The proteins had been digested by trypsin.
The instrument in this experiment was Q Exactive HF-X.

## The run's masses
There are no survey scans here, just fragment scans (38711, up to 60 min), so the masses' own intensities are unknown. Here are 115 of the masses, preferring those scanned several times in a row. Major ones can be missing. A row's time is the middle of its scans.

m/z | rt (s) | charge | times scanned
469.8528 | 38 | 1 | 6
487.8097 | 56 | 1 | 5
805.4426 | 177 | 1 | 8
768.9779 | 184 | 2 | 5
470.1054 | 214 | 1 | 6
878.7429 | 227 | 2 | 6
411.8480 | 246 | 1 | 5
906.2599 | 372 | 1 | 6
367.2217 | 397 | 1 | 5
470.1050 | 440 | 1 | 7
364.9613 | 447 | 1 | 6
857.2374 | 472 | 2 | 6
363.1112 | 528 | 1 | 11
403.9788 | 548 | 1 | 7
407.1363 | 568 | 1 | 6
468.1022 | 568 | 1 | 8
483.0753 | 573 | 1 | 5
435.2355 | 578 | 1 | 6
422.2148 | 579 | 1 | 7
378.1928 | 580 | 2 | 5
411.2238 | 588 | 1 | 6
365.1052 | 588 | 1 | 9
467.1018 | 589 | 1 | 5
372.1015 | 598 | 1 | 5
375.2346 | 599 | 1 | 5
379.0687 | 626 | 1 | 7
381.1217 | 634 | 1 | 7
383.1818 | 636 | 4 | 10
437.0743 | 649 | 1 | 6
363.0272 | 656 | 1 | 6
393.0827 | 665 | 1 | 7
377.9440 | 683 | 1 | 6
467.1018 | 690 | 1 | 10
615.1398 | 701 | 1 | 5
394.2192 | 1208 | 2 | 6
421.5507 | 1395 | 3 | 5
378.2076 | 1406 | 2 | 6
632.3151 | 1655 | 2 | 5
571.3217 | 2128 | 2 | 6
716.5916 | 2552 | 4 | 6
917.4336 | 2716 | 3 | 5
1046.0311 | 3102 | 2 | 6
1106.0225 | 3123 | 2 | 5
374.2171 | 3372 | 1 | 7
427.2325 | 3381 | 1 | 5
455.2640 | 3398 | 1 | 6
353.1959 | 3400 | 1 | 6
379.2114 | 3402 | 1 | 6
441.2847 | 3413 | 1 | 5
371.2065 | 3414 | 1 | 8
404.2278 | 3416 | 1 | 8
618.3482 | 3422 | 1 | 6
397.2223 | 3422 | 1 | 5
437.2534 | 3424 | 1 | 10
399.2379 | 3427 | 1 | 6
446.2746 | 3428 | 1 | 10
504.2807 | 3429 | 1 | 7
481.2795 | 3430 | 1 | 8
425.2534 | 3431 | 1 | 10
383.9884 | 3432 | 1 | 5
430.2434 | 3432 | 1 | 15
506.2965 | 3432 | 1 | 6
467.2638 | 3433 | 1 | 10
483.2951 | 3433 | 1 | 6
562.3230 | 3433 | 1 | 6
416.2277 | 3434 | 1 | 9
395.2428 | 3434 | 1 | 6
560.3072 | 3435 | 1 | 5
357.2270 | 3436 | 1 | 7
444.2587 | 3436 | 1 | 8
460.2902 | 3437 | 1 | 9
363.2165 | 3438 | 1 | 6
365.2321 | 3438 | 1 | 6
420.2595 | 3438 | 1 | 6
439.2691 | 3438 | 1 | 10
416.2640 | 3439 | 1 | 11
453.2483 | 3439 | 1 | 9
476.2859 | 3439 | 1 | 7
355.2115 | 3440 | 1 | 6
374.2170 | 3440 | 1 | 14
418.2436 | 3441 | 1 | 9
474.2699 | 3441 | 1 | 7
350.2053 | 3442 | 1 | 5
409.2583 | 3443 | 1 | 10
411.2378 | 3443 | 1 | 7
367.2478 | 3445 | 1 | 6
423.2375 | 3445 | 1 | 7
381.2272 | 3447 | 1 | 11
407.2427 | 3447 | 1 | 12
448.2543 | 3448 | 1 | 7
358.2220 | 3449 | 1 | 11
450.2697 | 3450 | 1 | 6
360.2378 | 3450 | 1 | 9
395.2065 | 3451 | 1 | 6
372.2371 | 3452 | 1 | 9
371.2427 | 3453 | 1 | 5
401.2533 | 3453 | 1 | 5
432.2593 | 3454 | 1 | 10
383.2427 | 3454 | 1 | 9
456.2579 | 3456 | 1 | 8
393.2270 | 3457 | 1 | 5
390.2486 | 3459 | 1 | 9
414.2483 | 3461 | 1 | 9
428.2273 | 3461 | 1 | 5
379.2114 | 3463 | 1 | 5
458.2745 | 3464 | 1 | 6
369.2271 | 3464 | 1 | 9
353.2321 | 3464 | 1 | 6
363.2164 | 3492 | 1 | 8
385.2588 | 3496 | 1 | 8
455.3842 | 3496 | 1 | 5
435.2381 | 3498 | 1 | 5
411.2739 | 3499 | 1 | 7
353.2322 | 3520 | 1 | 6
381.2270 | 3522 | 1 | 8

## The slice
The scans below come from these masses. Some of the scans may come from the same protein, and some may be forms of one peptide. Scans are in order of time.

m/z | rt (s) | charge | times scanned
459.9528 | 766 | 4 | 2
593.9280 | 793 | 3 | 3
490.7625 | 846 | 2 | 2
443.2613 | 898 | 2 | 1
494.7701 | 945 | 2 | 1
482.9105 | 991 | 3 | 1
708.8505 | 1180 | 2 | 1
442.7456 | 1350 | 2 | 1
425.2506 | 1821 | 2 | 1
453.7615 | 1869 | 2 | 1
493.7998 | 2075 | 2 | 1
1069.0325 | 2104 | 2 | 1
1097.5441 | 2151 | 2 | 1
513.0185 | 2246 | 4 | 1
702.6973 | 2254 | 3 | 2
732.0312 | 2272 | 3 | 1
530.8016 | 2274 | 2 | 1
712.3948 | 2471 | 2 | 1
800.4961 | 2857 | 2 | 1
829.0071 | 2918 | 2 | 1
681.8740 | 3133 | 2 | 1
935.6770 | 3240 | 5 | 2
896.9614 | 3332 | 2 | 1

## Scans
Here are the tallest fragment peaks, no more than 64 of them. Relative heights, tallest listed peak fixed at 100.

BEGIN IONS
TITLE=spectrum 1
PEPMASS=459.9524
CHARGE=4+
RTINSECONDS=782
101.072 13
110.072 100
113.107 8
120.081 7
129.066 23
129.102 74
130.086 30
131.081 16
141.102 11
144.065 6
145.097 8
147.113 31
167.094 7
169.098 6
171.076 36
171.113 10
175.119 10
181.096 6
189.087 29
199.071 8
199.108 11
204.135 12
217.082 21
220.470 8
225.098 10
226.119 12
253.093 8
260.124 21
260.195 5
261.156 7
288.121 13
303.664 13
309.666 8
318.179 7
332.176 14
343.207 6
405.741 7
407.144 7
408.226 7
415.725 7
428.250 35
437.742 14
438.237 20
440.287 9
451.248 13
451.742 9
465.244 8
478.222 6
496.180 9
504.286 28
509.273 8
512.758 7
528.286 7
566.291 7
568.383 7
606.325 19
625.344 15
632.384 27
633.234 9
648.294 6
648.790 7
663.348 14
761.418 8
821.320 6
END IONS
Assignments: 147.113 [y1]; 261.156 [y2]; 131.081 [y2²⁺]; 408.226 [y3]; 509.273 [y4]; 606.325 [y5]; 303.664 [y5²⁺]; 648.294 [y10²⁺]; 478.222 [y11³⁺]; 217.082 [b2]; 129.102 [y1-H2O]; 130.086 [y1-NH3]; 199.071 [b2-H2O]; 189.087 [a2]; 496.180 [int(HDQD)]; 101.072 [imm. Q]; 110.072 [imm. H]; 120.081 [imm. F]; 648.790 [y10²⁺ isotope]
Call: TDTSHHDQDH[Carbamidomethyl]PTFNK (prob. 30%); else TDTSHH[Carbamidomethyl]DQDHPTFNK (prob. 30%); else TDTSHHD[Carbamidomethyl]QDHPTFNK (prob. 5%); else TDTSHHDQD[Carbamidomethyl]HPTFNK (prob. 5%); else something else (prob. 30%)

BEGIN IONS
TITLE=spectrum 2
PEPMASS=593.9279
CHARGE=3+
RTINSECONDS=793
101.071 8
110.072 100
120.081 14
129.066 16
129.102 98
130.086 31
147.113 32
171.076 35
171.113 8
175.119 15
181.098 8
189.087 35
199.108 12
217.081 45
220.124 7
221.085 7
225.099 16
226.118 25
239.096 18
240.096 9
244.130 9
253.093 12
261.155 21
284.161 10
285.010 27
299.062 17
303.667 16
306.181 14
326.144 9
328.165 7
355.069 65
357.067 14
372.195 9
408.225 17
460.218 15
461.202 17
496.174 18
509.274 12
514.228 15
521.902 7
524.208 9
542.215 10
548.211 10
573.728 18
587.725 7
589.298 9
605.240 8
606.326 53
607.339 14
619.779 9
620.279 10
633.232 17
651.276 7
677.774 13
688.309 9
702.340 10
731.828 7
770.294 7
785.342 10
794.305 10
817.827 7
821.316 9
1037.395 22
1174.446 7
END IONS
Assignments: 147.113 [y1]; 261.155 [y2]; 408.225 [y3]; 509.274 [y4]; 606.326 [y5]; 303.667 [y5²⁺]; 372.195 [y6²⁺]; 619.779 [y10²⁺]; 688.309 [y11²⁺]; 731.828 [y12²⁺]; 521.902 [y13³⁺]; 217.081 [b2]; 542.215 [b5]; 794.305 [b7]; 1037.395 [b9]; 1174.446 [b10]; 587.725 [b10²⁺]; 129.102 [y1-H2O]; 130.086 [y1-NH3]; 244.130 [y2-NH3]; 589.298 [y5-NH3]; 524.208 [b5-H2O]; 677.774 [b12-H2O²⁺]; 189.087 [a2]; 514.228 [a5]; 171.113 [int(PT-CO)]; 181.098 [int(PT-H2O)]; 199.108 [int(PT)]; 225.099 [int(SH)]; 253.093 [int(HD)]; 326.144 [int(TSH)]; 460.218 [int(PTFN)]; 496.174 [int(HDQD)]; 101.071 [imm. Q]; 110.072 [imm. H]; 120.081 [imm. F]; 620.279 [y10²⁺ isotope]
Call: TDTSHHDQDHPTFNK (prob. 99%)

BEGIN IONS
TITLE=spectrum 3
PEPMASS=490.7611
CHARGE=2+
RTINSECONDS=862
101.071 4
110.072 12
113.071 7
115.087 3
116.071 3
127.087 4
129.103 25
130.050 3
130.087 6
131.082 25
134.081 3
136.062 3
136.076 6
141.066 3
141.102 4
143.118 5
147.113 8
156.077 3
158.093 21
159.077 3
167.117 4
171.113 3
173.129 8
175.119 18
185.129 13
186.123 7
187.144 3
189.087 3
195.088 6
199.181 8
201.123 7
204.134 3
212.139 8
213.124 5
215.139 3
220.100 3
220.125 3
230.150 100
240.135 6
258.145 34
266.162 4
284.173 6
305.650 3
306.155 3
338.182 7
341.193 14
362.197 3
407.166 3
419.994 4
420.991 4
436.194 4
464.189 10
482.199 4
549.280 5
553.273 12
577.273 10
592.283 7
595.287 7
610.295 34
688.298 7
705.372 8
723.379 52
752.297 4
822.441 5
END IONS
Assignments: 147.113 [y1]; 284.173 [y2]; 341.193 [y3]; 553.273 [y5]; 610.295 [y6]; 305.650 [y6²⁺]; 723.379 [y7]; 362.197 [y7²⁺]; 822.441 [y8]; 159.077 [b1]; 258.145 [b2]; 129.103 [y1-H2O]; 130.087 [y1-NH3]; 266.162 [y2-H2O]; 220.100 [y4-NH3²⁺]; 592.283 [y6-H2O]; 705.372 [y7-H2O]; 240.135 [b2-H2O]; 131.082 [a1]; 230.150 [a2]; 143.118 [int(IG-CO)]; 171.113 [int(IG)]; 195.088 [int(GH)]; 407.166 [int(PDGH)]; 110.072 [imm. H]
Call: [Carbamidomethyl]-TVIGPDGHK (prob. 85%); else something else (prob. 15%)

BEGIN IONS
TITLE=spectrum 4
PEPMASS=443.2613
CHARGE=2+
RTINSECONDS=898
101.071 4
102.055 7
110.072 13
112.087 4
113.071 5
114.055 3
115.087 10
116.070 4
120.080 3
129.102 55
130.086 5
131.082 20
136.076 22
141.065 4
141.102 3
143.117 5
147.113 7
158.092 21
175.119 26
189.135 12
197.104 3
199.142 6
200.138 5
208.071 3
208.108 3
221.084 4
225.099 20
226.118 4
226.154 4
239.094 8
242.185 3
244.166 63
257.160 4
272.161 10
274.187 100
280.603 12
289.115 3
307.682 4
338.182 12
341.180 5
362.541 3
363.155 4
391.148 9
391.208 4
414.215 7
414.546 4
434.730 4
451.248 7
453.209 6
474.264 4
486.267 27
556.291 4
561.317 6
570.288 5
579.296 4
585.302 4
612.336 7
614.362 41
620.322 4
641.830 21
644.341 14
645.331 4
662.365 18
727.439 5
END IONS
Assignments: 175.119 [y1]; 274.187 [y2]; 486.267 [y4]; 614.362 [y5]; 307.682 [y5²⁺]; 727.439 [y6]; 272.161 [b2]; 612.336 [b5]; 158.092 [y1-NH3]; 257.160 [y2-NH3]; 131.082 [a1]; 244.166 [a2]; 226.154 [int(KP)]; 242.185 [int(IK)]; 341.180 [int(KPD)]; 112.087 [imm. R-NH3]
Call: [Carbamidomethyl]-TIKPDVR (prob. 75%); else something else (prob. 25%)

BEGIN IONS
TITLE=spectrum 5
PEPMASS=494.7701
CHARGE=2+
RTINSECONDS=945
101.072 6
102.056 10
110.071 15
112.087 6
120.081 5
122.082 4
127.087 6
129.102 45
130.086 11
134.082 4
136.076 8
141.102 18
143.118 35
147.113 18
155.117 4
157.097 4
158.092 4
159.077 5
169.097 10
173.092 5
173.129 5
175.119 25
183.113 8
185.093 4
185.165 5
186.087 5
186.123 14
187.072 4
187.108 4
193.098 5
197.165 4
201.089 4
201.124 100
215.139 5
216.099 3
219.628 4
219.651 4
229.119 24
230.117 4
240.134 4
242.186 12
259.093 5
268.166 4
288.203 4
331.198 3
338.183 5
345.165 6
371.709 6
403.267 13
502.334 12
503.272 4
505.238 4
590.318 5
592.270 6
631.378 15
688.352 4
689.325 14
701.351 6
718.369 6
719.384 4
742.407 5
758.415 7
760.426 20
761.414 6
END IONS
Assignments: 147.113 [y1]; 403.267 [y3]; 502.334 [y4]; 631.378 [y5]; 760.426 [y6]; 229.119 [b2]; 129.102 [y1-H2O]; 130.086 [y1-NH3]; 742.407 [y6-H2O]; 371.709 [y6-H2O²⁺]; 201.124 [a2]; 102.056 [imm. E]
Call: DLEEVK[Carbamidomethyl]AK (prob. 60%); else DLEEVKQK (prob. 15%); else something else (prob. 25%)

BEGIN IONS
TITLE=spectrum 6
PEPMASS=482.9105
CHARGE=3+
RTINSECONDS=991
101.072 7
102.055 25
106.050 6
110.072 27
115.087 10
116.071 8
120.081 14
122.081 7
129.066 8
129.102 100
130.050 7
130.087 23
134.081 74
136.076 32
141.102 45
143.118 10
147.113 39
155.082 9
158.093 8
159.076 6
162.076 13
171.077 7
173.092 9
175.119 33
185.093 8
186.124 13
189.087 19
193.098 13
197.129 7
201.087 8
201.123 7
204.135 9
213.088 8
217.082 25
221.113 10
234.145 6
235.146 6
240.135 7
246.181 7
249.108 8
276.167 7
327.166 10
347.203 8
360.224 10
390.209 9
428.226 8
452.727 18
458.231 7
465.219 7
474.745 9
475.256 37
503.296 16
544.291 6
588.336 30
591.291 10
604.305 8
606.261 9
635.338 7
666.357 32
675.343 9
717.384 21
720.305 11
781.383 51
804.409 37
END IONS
Assignments: 175.119 [y1]; 276.167 [y2]; 347.203 [y3]; 604.305 [y5]; 675.343 [y6]; 158.093 [y1-NH3]; 458.231 [y4-NH3]; 240.135 [b2-NH3]; 120.081 [b2-H2O²⁺]; 185.093 [b3-NH3²⁺]; 101.072 [imm. Q]; 102.055 [imm. E]
Call: KQELSE[Carbamidomethyl]AEQATR (prob. 20%); else KQE[Carbamidomethyl]LSEAEQATR (prob. 15%); else something else (prob. 65%)

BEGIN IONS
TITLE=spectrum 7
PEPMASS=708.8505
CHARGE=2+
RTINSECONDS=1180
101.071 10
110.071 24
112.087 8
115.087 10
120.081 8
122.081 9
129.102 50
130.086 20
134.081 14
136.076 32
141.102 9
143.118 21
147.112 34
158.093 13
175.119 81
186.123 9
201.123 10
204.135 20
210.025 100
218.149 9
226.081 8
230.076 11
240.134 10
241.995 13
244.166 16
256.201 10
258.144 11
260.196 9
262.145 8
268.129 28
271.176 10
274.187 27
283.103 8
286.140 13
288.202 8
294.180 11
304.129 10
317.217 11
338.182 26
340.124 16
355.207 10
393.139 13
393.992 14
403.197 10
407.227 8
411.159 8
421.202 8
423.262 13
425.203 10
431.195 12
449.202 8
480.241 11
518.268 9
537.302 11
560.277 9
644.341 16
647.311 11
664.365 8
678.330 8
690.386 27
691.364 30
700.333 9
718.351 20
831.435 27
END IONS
Assignments: 147.112 [y1]; 218.149 [y2]; 355.207 [y3]; 518.268 [y4]; 647.311 [y5]; 718.351 [y6]; 831.435 [y7]; 129.102 [y1-H2O]; 130.086 [y1-NH3]; 201.123 [y2-NH3]; 338.182 [y3-NH3]; 700.333 [y6-H2O]; 226.081 [b2-H2O]; 283.103 [b3-H2O]; 340.124 [b4-H2O]; 411.159 [b5-H2O]; 110.071 [imm. H]; 112.087 [imm. R-NH3]; 136.076 [imm. Y]
Call: ENGGARLAEYHAK picked at isotope +1 (prob. 85%); else something else (prob. 15%)

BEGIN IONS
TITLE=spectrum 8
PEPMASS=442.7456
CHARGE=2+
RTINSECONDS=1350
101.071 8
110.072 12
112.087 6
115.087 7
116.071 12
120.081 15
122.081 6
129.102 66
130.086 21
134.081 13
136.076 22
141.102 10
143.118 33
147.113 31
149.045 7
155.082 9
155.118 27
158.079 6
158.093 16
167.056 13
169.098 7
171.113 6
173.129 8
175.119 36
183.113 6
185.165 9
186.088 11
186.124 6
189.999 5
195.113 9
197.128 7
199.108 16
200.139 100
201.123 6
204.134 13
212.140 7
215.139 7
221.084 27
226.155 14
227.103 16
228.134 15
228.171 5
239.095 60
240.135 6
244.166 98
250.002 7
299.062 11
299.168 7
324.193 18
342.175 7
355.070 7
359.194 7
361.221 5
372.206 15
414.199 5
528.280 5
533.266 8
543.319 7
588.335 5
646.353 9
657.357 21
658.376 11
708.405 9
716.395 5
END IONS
Assignments: 147.113 [y1]; 244.166 [y2]; 359.194 [y3]; 657.357 [y6]; 228.134 [b2]; 129.102 [y1-H2O]; 130.086 [y1-NH3]; 226.155 [y2-H2O]; 200.139 [a2]; 414.199 [int(QGLD)]; 101.071 [imm. Q]
Call: NLQGLDPK (prob. 95%)

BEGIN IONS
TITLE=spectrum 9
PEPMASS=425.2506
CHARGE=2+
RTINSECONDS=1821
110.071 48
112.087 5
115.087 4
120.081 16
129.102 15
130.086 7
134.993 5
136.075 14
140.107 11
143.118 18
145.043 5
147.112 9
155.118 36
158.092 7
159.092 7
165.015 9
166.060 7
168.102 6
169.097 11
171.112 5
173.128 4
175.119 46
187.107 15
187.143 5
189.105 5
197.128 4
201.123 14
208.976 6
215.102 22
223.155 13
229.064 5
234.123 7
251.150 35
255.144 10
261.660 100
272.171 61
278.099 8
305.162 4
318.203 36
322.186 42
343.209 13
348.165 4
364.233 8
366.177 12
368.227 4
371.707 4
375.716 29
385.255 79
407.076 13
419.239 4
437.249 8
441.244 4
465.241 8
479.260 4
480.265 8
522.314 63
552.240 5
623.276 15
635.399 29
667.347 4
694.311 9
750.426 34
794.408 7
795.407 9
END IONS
Assignments: 175.119 [y1]; 272.171 [y2]; 385.255 [y3]; 522.314 [y4]; 261.660 [y4²⁺]; 635.399 [y5]; 318.203 [y5²⁺]; 750.426 [y6]; 375.716 [y6²⁺]; 215.102 [b2]; 465.241 [b4]; 158.092 [y1-NH3]; 255.144 [y2-NH3]; 368.227 [y3-NH3]; 187.107 [a2]; 437.249 [a4]; 223.155 [int(LH-CO)]; 251.150 [int(LH)]; 364.233 [int(LHL)]; 366.177 [int(DLH)]; 479.260 [int(DLHL)]; 110.071 [imm. H]; 112.087 [imm. R-NH3]
Call: VDLHLPR (prob. 99%)

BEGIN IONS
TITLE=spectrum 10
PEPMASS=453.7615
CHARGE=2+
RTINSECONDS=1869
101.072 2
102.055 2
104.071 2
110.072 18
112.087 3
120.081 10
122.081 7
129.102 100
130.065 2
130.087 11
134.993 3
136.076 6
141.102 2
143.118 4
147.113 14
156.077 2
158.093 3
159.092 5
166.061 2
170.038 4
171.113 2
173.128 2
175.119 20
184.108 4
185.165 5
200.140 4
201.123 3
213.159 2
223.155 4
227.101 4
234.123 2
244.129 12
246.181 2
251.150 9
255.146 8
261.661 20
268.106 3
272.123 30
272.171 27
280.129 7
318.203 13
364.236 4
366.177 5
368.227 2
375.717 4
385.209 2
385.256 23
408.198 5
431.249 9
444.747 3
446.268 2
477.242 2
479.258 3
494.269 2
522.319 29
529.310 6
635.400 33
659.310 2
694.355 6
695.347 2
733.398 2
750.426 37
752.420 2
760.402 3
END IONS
Against scan 9, the neutral mass is about 57.02 Da heavier. Shared peaks include that scan's y2, y3, y4, y4²⁺, y5, y5²⁺, y6 and y6²⁺. Shifted by that mass: scan 9's b2 to 272.123.
Assignments: 175.119 [y1]; 272.171 [y2]; 385.256 [y3]; 522.319 [y4]; 261.661 [y4²⁺]; 635.400 [y5]; 318.203 [y5²⁺]; 750.426 [y6]; 375.717 [y6²⁺]; 272.123 [b2]; 385.209 [b3]; 158.093 [y1-NH3]; 255.146 [y2-NH3]; 368.227 [y3-NH3]; 733.398 [y6-NH3]; 129.102 [a1]; 244.129 [a2]; 223.155 [int(LH-CO)]; 251.150 [int(LH)]; 364.236 [int(LHL)]; 366.177 [int(DLH)]; 479.258 [int(DLHL)]; 110.072 [imm. H]; 112.087 [imm. R-NH3]
Call: [Carbamidomethyl]-VDLHLPR (prob. 90%)

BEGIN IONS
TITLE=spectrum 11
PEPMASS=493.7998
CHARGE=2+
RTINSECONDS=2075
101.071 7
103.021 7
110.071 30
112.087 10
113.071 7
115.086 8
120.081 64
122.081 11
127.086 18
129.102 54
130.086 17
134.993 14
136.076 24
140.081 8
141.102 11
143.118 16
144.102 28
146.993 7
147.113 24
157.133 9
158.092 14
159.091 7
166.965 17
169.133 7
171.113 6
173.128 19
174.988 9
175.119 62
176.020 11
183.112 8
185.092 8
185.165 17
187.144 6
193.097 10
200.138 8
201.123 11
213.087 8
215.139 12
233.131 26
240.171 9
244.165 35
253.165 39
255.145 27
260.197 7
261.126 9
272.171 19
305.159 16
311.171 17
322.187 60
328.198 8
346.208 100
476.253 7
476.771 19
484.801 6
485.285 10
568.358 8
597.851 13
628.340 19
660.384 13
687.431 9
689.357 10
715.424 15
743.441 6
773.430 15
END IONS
Assignments: none made
Call: unknown

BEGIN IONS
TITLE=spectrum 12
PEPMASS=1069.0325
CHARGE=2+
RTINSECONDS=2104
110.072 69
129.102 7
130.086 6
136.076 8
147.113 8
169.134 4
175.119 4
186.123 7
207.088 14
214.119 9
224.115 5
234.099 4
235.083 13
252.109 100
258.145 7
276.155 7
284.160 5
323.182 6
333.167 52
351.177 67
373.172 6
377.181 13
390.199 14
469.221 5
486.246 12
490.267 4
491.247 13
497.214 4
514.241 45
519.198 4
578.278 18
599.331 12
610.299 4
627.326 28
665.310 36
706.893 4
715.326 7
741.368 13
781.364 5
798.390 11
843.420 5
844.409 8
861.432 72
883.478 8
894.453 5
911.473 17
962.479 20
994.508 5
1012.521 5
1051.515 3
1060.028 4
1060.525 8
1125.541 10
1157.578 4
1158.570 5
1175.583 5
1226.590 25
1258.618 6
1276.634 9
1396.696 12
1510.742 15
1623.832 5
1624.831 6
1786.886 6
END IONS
Assignments: 147.113 [y1]; 276.155 [y2]; 390.199 [y3]; 491.247 [y4]; 578.278 [y5]; 665.310 [y6]; 861.432 [y8]; 962.479 [y9]; 1125.541 [y10]; 1226.590 [y11]; 1396.696 [y13]; 1510.742 [y14]; 1623.832 [y15]; 1786.886 [y16]; 252.109 [b2]; 351.177 [b3]; 514.241 [b4]; 627.326 [b5]; 741.368 [b6]; 798.390 [b7]; 911.473 [b8]; 1012.521 [b9]; 1175.583 [b10]; 1276.634 [b11]; 129.102 [y1-H2O]; 130.086 [y1-NH3]; 258.145 [y2-H2O]; 373.172 [y3-NH3]; 843.420 [y8-H2O]; 844.409 [y8-NH3]; 234.099 [b2-H2O]; 235.083 [b2-NH3]; 333.167 [b3-H2O]; 497.214 [b4-NH3]; 610.299 [b5-NH3]; 781.364 [b7-NH3]; 894.453 [b8-NH3]; 994.508 [b9-H2O]; 1157.578 [b10-H2O]; 1258.618 [b11-H2O]; 224.115 [a2]; 323.182 [a3]; 486.246 [a4]; 599.331 [a5]; 883.478 [a8]; 1060.028 [prec-H2O²⁺]; 1060.525 [prec-NH3²⁺]; 186.123 [int(NV-CO)]; 214.119 [int(NV)]; 284.160 [int(PVS)]; 377.181 [int(NVY)]; 490.267 [int(NVYI)]; 110.072 [imm. H]; 136.076 [imm. Y]; 1624.831 [y15 isotope]
Call: HNVYINGITYTPVSSTNEK (prob. 98%)

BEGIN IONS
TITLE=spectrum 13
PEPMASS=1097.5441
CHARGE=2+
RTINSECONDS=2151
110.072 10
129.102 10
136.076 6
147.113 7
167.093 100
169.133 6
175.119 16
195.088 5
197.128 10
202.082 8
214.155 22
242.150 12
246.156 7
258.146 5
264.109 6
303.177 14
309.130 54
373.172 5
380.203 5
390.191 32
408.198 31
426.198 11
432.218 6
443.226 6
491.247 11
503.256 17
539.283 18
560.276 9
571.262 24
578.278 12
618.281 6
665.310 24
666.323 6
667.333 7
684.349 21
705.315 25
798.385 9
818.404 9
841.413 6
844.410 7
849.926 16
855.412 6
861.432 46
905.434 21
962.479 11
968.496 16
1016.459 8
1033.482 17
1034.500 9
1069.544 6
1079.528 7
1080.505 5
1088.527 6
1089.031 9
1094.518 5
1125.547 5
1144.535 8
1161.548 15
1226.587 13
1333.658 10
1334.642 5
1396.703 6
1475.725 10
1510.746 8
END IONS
Assignments: 147.113 [y1]; 491.247 [y4]; 578.278 [y5]; 665.310 [y6]; 861.432 [y8]; 962.479 [y9]; 1125.547 [y10]; 1226.587 [y11]; 1396.703 [y13]; 1510.746 [y14]; 309.130 [b2]; 408.198 [b3]; 571.262 [b4]; 684.349 [b5]; 798.385 [b6]; 855.412 [b7]; 968.496 [b8]; 1069.544 [b9]; 1333.658 [b11]; 667.333 [b11²⁺]; 129.102 [y1-H2O]; 258.146 [y2-H2O]; 373.172 [y3-NH3]; 560.276 [y5-H2O]; 844.410 [y8-NH3]; 167.093 [a1]; 380.203 [a3]; 1088.527 [prec-H2O²⁺]; 1089.031 [prec-NH3²⁺]; 169.133 [int(PV-CO)]; 197.128 [int(PV)]; 110.072 [imm. H]; 136.076 [imm. Y]
Call: H[Carbamidomethyl]NVYINGITYTPVSSTNEK (prob. 50%); else [Carbamidomethyl]-HNVYINGITYTPVSSTNEK (prob. 40%)

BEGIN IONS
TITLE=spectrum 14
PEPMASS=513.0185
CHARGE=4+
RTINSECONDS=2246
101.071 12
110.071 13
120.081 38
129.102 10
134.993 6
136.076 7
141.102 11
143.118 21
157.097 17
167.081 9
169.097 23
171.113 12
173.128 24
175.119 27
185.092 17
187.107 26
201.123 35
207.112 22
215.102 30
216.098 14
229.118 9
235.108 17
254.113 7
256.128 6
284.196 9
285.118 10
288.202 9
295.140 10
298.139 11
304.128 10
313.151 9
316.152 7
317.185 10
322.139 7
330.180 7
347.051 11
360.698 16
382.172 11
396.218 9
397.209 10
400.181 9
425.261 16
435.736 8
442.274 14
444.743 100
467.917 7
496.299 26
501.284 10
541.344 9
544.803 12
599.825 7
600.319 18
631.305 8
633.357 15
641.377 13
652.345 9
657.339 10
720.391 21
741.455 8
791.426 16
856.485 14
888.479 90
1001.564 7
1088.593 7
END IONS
Assignments: 175.119 [y1]; 288.202 [y2]; 425.261 [y3]; 496.299 [y4]; 633.357 [y5]; 317.185 [y5²⁺]; 720.391 [y6]; 360.698 [y6²⁺]; 791.426 [y7]; 396.218 [y7²⁺]; 888.479 [y8]; 444.743 [y8²⁺]; 1001.564 [y9]; 501.284 [y9²⁺]; 1088.593 [y10]; 544.803 [y10²⁺]; 652.345 [y12²⁺]; 215.102 [b2]; 435.736 [y8-H2O²⁺]; 599.825 [y11-H2O²⁺]; 600.319 [y11-NH3²⁺]; 397.209 [b4-H2O]; 631.305 [b6-H2O]; 187.107 [a2]; 141.102 [int(PA-CO)]; 157.097 [int(SP-CO)]; 167.081 [int(SP-H2O)]; 169.097 [int(PA)]; 173.128 [int(LS-CO)]; 185.092 [int(SP)]; 201.123 [int(LS)]; 207.112 [int(SF-CO)]; 216.098 [int(SQ)]; 229.118 [int(DL)]; 235.108 [int(SF)]; 256.128 [int(PAS)]; 295.140 [int(PSQ-H2O)]; 298.139 [int(DLS-H2O)]; 304.128 [int(SFS-H2O)]; 313.151 [int(PSQ)]; 316.152 [int(DLS)]; 322.139 [int(SFS)]; 400.181 [int(SPSQ)]; 101.071 [imm. Q]; 110.071 [imm. H]; 120.081 [imm. F]
Call: VDLSFSPSQSLPASHAHLR (prob. 99%)

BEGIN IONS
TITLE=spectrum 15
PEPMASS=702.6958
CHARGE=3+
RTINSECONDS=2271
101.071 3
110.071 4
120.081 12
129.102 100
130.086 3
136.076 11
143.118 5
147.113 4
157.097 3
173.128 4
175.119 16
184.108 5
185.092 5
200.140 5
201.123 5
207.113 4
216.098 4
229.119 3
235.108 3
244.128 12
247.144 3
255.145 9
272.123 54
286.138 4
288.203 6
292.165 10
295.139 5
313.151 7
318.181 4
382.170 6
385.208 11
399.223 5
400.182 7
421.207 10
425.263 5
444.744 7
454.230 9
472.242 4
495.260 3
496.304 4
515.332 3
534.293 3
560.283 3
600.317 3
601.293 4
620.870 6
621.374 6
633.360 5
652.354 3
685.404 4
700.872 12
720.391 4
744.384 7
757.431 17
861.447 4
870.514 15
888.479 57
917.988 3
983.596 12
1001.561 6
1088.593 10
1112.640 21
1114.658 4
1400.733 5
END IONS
Against scan 14, the neutral mass is about 57.02 Da heavier. Shared peaks include that scan's y4, y5, y6, y8, y8²⁺, y9, y10 and y12²⁺. Shifted by that mass: scan 14's b2 to 272.123.
Assignments: 175.119 [y1]; 288.203 [y2]; 425.263 [y3]; 496.304 [y4]; 633.360 [y5]; 720.391 [y6]; 888.479 [y8]; 444.744 [y8²⁺]; 1001.561 [y9]; 1088.593 [y10]; 652.354 [y12²⁺]; 1400.733 [y13]; 700.872 [y13²⁺]; 744.384 [y14²⁺]; 861.447 [y16²⁺]; 917.988 [y17²⁺]; 157.097 [b1]; 272.123 [b2]; 385.208 [b3]; 472.242 [b4]; 600.317 [y11-NH3²⁺]; 454.230 [b4-H2O]; 601.293 [b5-H2O]; 129.102 [a1]; 244.128 [a2]; 173.128 [int(LS-CO)]; 185.092 [int(SP)]; 201.123 [int(LS)]; 207.113 [int(SF-CO)]; 216.098 [int(SQ)]; 229.119 [int(DL)]; 235.108 [int(SF)]; 295.139 [int(PSQ-H2O)]; 313.151 [int(PSQ)]; 400.182 [int(SPSQ)]; 101.071 [imm. Q]; 110.071 [imm. H]; 120.081 [imm. F]
Call: [Carbamidomethyl]-VDLSFSPSQSLPASHAHLR (prob. 85%); else something else (prob. 15%)

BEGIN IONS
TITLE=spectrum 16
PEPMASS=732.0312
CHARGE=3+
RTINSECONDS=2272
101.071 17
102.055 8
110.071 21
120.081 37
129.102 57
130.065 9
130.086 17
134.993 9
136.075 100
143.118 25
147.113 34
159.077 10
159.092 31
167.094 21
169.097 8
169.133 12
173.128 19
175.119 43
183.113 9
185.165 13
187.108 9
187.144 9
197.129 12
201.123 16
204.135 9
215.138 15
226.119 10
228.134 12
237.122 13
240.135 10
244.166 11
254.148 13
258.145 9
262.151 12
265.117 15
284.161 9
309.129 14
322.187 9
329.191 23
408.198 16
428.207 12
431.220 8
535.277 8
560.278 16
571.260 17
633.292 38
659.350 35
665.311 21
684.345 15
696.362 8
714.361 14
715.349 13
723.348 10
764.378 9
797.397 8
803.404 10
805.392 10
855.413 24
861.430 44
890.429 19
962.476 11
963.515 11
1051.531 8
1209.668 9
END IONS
Assignments: 147.113 [y1]; 665.311 [y6]; 764.378 [y7]; 861.430 [y8]; 431.220 [y8²⁺]; 962.476 [y9]; 309.129 [b2]; 408.198 [b3]; 571.260 [b4]; 684.345 [b5]; 855.413 [b7]; 428.207 [b7²⁺]; 535.277 [b9²⁺]; 129.102 [y1-H2O]; 130.086 [y1-NH3]; 258.145 [y2-H2O]; 237.122 [y4-H2O²⁺]; 803.404 [y15-H2O²⁺]; 1051.531 [b9-H2O]; 167.094 [a1]; 284.161 [int(PVS)]; 102.055 [imm. E]; 110.071 [imm. H]; 136.075 [imm. Y]
Call: [Carbamidomethyl]-HNVYINGITYTPVSSTNEK (prob. 45%); else H[Carbamidomethyl]NVYINGITYTPVSSTNEK (prob. 30%); else something else (prob. 25%)

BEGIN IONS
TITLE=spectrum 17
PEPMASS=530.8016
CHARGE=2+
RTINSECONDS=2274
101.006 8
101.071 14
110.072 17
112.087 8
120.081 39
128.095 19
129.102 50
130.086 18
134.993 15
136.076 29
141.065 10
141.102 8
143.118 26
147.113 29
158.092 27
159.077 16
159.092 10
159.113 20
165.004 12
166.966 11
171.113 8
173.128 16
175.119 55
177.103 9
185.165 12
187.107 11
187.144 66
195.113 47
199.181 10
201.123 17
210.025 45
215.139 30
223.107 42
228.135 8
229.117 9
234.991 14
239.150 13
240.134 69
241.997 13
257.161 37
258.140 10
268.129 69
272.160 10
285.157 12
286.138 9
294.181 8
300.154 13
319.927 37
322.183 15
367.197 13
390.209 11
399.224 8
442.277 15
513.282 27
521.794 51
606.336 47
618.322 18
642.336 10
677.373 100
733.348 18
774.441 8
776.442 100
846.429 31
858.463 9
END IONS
Assignments: 175.119 [y1]; 606.336 [y5]; 677.373 [y6]; 776.442 [y7]; 285.157 [b2]; 268.129 [b2-NH3]; 367.197 [b3-NH3]; 158.092 [a1]; 257.161 [a2]; 521.794 [prec-H2O²⁺]; 228.135 [int(VAG)]; 101.071 [imm. Q]; 112.087 [imm. R-NH3]; 120.081 [imm. F]
Call: [Carbamidomethyl]-QVVAGLNFR (prob. 40%); else something else (prob. 60%)

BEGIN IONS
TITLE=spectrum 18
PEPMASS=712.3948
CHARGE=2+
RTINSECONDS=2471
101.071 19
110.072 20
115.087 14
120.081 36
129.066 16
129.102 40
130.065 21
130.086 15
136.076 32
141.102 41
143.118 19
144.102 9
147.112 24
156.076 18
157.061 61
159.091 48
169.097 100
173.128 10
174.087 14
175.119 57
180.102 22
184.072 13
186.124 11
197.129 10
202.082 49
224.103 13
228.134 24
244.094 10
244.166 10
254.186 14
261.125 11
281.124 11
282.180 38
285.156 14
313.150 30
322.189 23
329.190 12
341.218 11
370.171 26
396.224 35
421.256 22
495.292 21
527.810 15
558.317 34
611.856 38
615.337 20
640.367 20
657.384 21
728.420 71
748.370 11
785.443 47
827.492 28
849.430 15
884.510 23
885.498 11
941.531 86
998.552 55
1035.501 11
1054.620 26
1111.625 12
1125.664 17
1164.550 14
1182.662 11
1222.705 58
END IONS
Assignments: 175.119 [y1]; 322.189 [y2]; 421.256 [y3]; 558.317 [y4]; 657.384 [y5]; 728.420 [y6]; 827.492 [y7]; 941.531 [y8]; 1054.620 [y9]; 527.810 [y9²⁺]; 1125.664 [y10]; 1222.705 [y11]; 611.856 [y11²⁺]; 202.082 [b2]; 370.171 [b4]; 184.072 [b2-H2O]; 281.124 [b3-H2O]; 174.087 [a2]; 141.102 [int(PA-CO)]; 169.097 [int(PA)]; 228.134 [int(IN)]; 282.180 [int(PAI)]; 285.156 [int(NVA)]; 396.224 [int(PAIN)]; 495.292 [int(PAINV)]; 110.072 [imm. H]; 120.081 [imm. F]
Call: [Carbamidomethyl]-GSPAINVAVHVFR (prob. 70%); else something else (prob. 30%)

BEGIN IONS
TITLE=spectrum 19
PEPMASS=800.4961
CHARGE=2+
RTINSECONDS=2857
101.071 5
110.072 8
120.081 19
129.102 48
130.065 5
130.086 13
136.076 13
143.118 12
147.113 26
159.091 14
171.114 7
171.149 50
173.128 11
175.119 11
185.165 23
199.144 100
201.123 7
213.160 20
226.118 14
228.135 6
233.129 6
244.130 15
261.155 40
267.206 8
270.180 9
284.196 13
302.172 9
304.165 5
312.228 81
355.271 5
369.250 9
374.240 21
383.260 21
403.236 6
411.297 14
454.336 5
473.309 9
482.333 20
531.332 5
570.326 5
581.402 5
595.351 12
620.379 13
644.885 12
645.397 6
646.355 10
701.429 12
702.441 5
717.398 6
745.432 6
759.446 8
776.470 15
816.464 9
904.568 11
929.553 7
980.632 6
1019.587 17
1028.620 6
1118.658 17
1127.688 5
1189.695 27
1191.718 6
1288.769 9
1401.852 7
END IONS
Assignments: 147.113 [y1]; 261.155 [y2]; 374.240 [y3]; 473.309 [y4]; 620.379 [y5]; 776.470 [y7]; 904.568 [y8]; 1019.587 [y9]; 1118.658 [y10]; 1189.695 [y11]; 595.351 [y11²⁺]; 1288.769 [y12]; 644.885 [y12²⁺]; 1401.852 [y13]; 701.429 [y13²⁺]; 199.144 [b2]; 312.228 [b3]; 411.297 [b4]; 482.333 [b5]; 581.402 [b6]; 1127.688 [b11]; 129.102 [y1-H2O]; 130.086 [y1-NH3]; 244.130 [y2-NH3]; 759.446 [y7-NH3]; 171.149 [a2]; 454.336 [a5]; 143.118 [int(VA-CO)]; 171.114 [int(VA)]; 185.165 [int(VL-CO)]; 213.160 [int(VL)]; 228.135 [int(LN)]; 270.180 [int(VAV)]; 284.196 [int(LVA)]; 304.165 [int(GVF)]; 403.236 [int(GVFV)]; 120.081 [imm. F]
Call: VVLVAVDKGVFVLNK (prob. 99%)

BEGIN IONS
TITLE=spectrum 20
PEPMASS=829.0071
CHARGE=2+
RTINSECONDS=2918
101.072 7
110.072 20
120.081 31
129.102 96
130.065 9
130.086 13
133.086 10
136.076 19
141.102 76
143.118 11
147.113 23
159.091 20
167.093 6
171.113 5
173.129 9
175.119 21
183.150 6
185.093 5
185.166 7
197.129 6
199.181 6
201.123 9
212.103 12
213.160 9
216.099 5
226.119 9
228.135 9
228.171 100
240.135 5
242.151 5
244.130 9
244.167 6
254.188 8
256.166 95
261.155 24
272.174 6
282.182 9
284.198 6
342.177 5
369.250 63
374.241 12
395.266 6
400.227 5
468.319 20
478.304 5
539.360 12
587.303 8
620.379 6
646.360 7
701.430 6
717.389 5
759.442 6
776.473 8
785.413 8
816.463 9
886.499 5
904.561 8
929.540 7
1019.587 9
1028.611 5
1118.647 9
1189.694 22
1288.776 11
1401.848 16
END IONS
Compared with scan 19, the neutral mass is about 57.02 Da heavier. Recurring here: that scan's y7, y8, y9, y10, y11, y12, y13 and y13²⁺. Moved by the same mass: that scan's b2 to 256.166, b3 to 369.250, b4 to 468.319, b5 to 539.360.
Assignments: 147.113 [y1]; 261.155 [y2]; 374.241 [y3]; 620.379 [y5]; 776.473 [y7]; 904.561 [y8]; 1019.587 [y9]; 1118.647 [y10]; 1189.694 [y11]; 1288.776 [y12]; 1401.848 [y13]; 701.430 [y13²⁺]; 256.166 [b2]; 369.250 [b3]; 468.319 [b4]; 539.360 [b5]; 130.086 [y1-NH3]; 244.130 [y2-NH3]; 759.442 [y7-NH3]; 129.102 [a1]; 228.171 [a2]; 143.118 [int(VA-CO)]; 171.113 [int(VA)]; 185.166 [int(VL-CO)]; 213.160 [int(VL)]; 228.135 [int(LN)]; 284.198 [int(LVA)]; 120.081 [imm. F]
Call: [Carbamidomethyl]-VVLVAVDKGVFVLNK (prob. 70%); else something else (prob. 30%)

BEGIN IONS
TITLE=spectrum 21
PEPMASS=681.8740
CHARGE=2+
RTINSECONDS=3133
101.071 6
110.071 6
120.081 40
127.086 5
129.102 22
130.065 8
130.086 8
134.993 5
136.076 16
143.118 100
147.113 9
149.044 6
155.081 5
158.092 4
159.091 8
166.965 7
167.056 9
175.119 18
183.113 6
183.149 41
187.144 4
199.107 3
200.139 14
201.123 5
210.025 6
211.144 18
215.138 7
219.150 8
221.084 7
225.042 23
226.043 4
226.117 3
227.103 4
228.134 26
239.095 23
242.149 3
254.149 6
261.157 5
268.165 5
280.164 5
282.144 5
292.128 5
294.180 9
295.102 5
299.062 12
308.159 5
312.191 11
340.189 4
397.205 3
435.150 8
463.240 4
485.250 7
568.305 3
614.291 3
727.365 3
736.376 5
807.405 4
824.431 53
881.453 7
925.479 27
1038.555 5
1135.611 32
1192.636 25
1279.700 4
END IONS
Assignments: 175.119 [y1]; 485.250 [y3]; 614.291 [y4]; 727.365 [y5]; 824.431 [y6]; 925.479 [y7]; 463.240 [y7²⁺]; 1038.555 [y8]; 1135.611 [y9]; 568.305 [y9²⁺]; 1192.636 [y10]; 228.134 [b2]; 158.092 [y1-NH3]; 807.405 [y6-NH3]; 143.118 [a1]; 200.139 [a2]; 127.086 [int(GP-CO)]; 155.081 [int(GP)]; 183.149 [int(PI-CO)]; 187.144 [int(IT-CO)]; 199.107 [int(TP)]; 211.144 [int(PI)]; 215.138 [int(IT)]; 268.165 [int(GPI)]; 294.180 [int(PIT-H2O)]; 312.191 [int(PIT)]; 340.189 [int(PLE)]; 120.081 [imm. F]; 136.076 [imm. Y]
Call: [Carbamidomethyl]-IGPITPLEFYR (prob. 80%); else something else (prob. 20%)

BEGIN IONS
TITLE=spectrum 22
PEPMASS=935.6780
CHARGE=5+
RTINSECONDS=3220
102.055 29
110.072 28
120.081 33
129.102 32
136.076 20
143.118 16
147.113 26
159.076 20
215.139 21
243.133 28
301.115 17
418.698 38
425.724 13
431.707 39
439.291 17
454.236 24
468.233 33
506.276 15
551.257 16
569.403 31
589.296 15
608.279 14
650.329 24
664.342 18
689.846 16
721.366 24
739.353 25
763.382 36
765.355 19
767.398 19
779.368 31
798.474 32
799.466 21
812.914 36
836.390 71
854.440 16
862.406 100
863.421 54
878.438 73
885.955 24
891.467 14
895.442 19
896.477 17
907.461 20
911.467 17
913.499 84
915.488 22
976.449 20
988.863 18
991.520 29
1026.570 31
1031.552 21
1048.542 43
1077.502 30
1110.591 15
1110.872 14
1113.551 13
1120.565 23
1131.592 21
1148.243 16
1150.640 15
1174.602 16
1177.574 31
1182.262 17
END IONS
Assignments: none made
Call: no peptide assigned

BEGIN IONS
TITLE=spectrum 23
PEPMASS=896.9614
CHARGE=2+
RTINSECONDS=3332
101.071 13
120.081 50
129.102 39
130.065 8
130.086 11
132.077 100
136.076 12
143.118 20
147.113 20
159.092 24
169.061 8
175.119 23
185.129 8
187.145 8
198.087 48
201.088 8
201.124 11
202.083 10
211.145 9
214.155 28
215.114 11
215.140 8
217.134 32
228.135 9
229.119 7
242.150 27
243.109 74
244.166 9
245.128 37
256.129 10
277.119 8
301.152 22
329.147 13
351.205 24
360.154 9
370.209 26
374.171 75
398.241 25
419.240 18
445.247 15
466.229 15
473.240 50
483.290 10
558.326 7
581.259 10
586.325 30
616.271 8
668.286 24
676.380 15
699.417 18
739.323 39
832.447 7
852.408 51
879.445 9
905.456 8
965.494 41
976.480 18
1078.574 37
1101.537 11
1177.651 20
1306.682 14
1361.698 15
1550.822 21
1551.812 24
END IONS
Assignments: 147.113 [y1]; 351.205 [y3]; 466.229 [y4]; 581.259 [y5]; 668.286 [y6]; 739.323 [y7]; 852.408 [y8]; 965.494 [y9]; 1078.574 [y10]; 1177.651 [y11]; 1306.682 [y12]; 1550.822 [y14]; 243.109 [b2]; 616.271 [b5]; 129.102 [y1-H2O]; 130.086 [y1-NH3]; 215.114 [a2]; 374.171 [int(PFE)]; 473.240 [int(PFEV)]; 586.325 [int(PFEVL)]; 101.071 [imm. Q]; 120.081 [imm. F]
Call: [Carbamidomethyl]-GQPFEVLIIASDDGFK (prob. 70%); else something else (prob. 30%)

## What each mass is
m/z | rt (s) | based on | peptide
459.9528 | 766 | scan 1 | TDTSHHDQDH[Carbamidomethyl]PTFNK (only a guess)
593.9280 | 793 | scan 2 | TDTSHHDQDHPTFNK
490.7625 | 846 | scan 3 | [Carbamidomethyl]-TVIGPDGHK
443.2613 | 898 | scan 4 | [Carbamidomethyl]-TIKPDVR (uncertain)
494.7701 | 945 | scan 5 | DLEEVK[Carbamidomethyl]AK (uncertain)
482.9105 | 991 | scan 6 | KQELSE[Carbamidomethyl]AEQATR (only a guess)
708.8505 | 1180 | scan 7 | ENGGARLAEYHAK picked at isotope +1
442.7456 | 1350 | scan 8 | NLQGLDPK
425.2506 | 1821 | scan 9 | VDLHLPR
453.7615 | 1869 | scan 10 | [Carbamidomethyl]-VDLHLPR
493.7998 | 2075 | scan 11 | unlabelled
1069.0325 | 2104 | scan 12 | HNVYINGITYTPVSSTNEK
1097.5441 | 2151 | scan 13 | H[Carbamidomethyl]NVYINGITYTPVSSTNEK (site uncertain)
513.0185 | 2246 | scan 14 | VDLSFSPSQSLPASHAHLR
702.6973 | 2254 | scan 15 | [Carbamidomethyl]-VDLSFSPSQSLPASHAHLR
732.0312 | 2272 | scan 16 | [Carbamidomethyl]-HNVYINGITYTPVSSTNEK (only a guess)
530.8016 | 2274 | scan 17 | [Carbamidomethyl]-QVVAGLNFR (only a guess)
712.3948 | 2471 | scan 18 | [Carbamidomethyl]-GSPAINVAVHVFR (uncertain)
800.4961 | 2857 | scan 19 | VVLVAVDKGVFVLNK
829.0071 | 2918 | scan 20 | [Carbamidomethyl]-VVLVAVDKGVFVLNK (uncertain)
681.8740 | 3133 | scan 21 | [Carbamidomethyl]-IGPITPLEFYR (uncertain)
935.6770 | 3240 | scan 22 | unlabelled
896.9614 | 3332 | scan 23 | [Carbamidomethyl]-GQPFEVLIIASDDGFK (uncertain)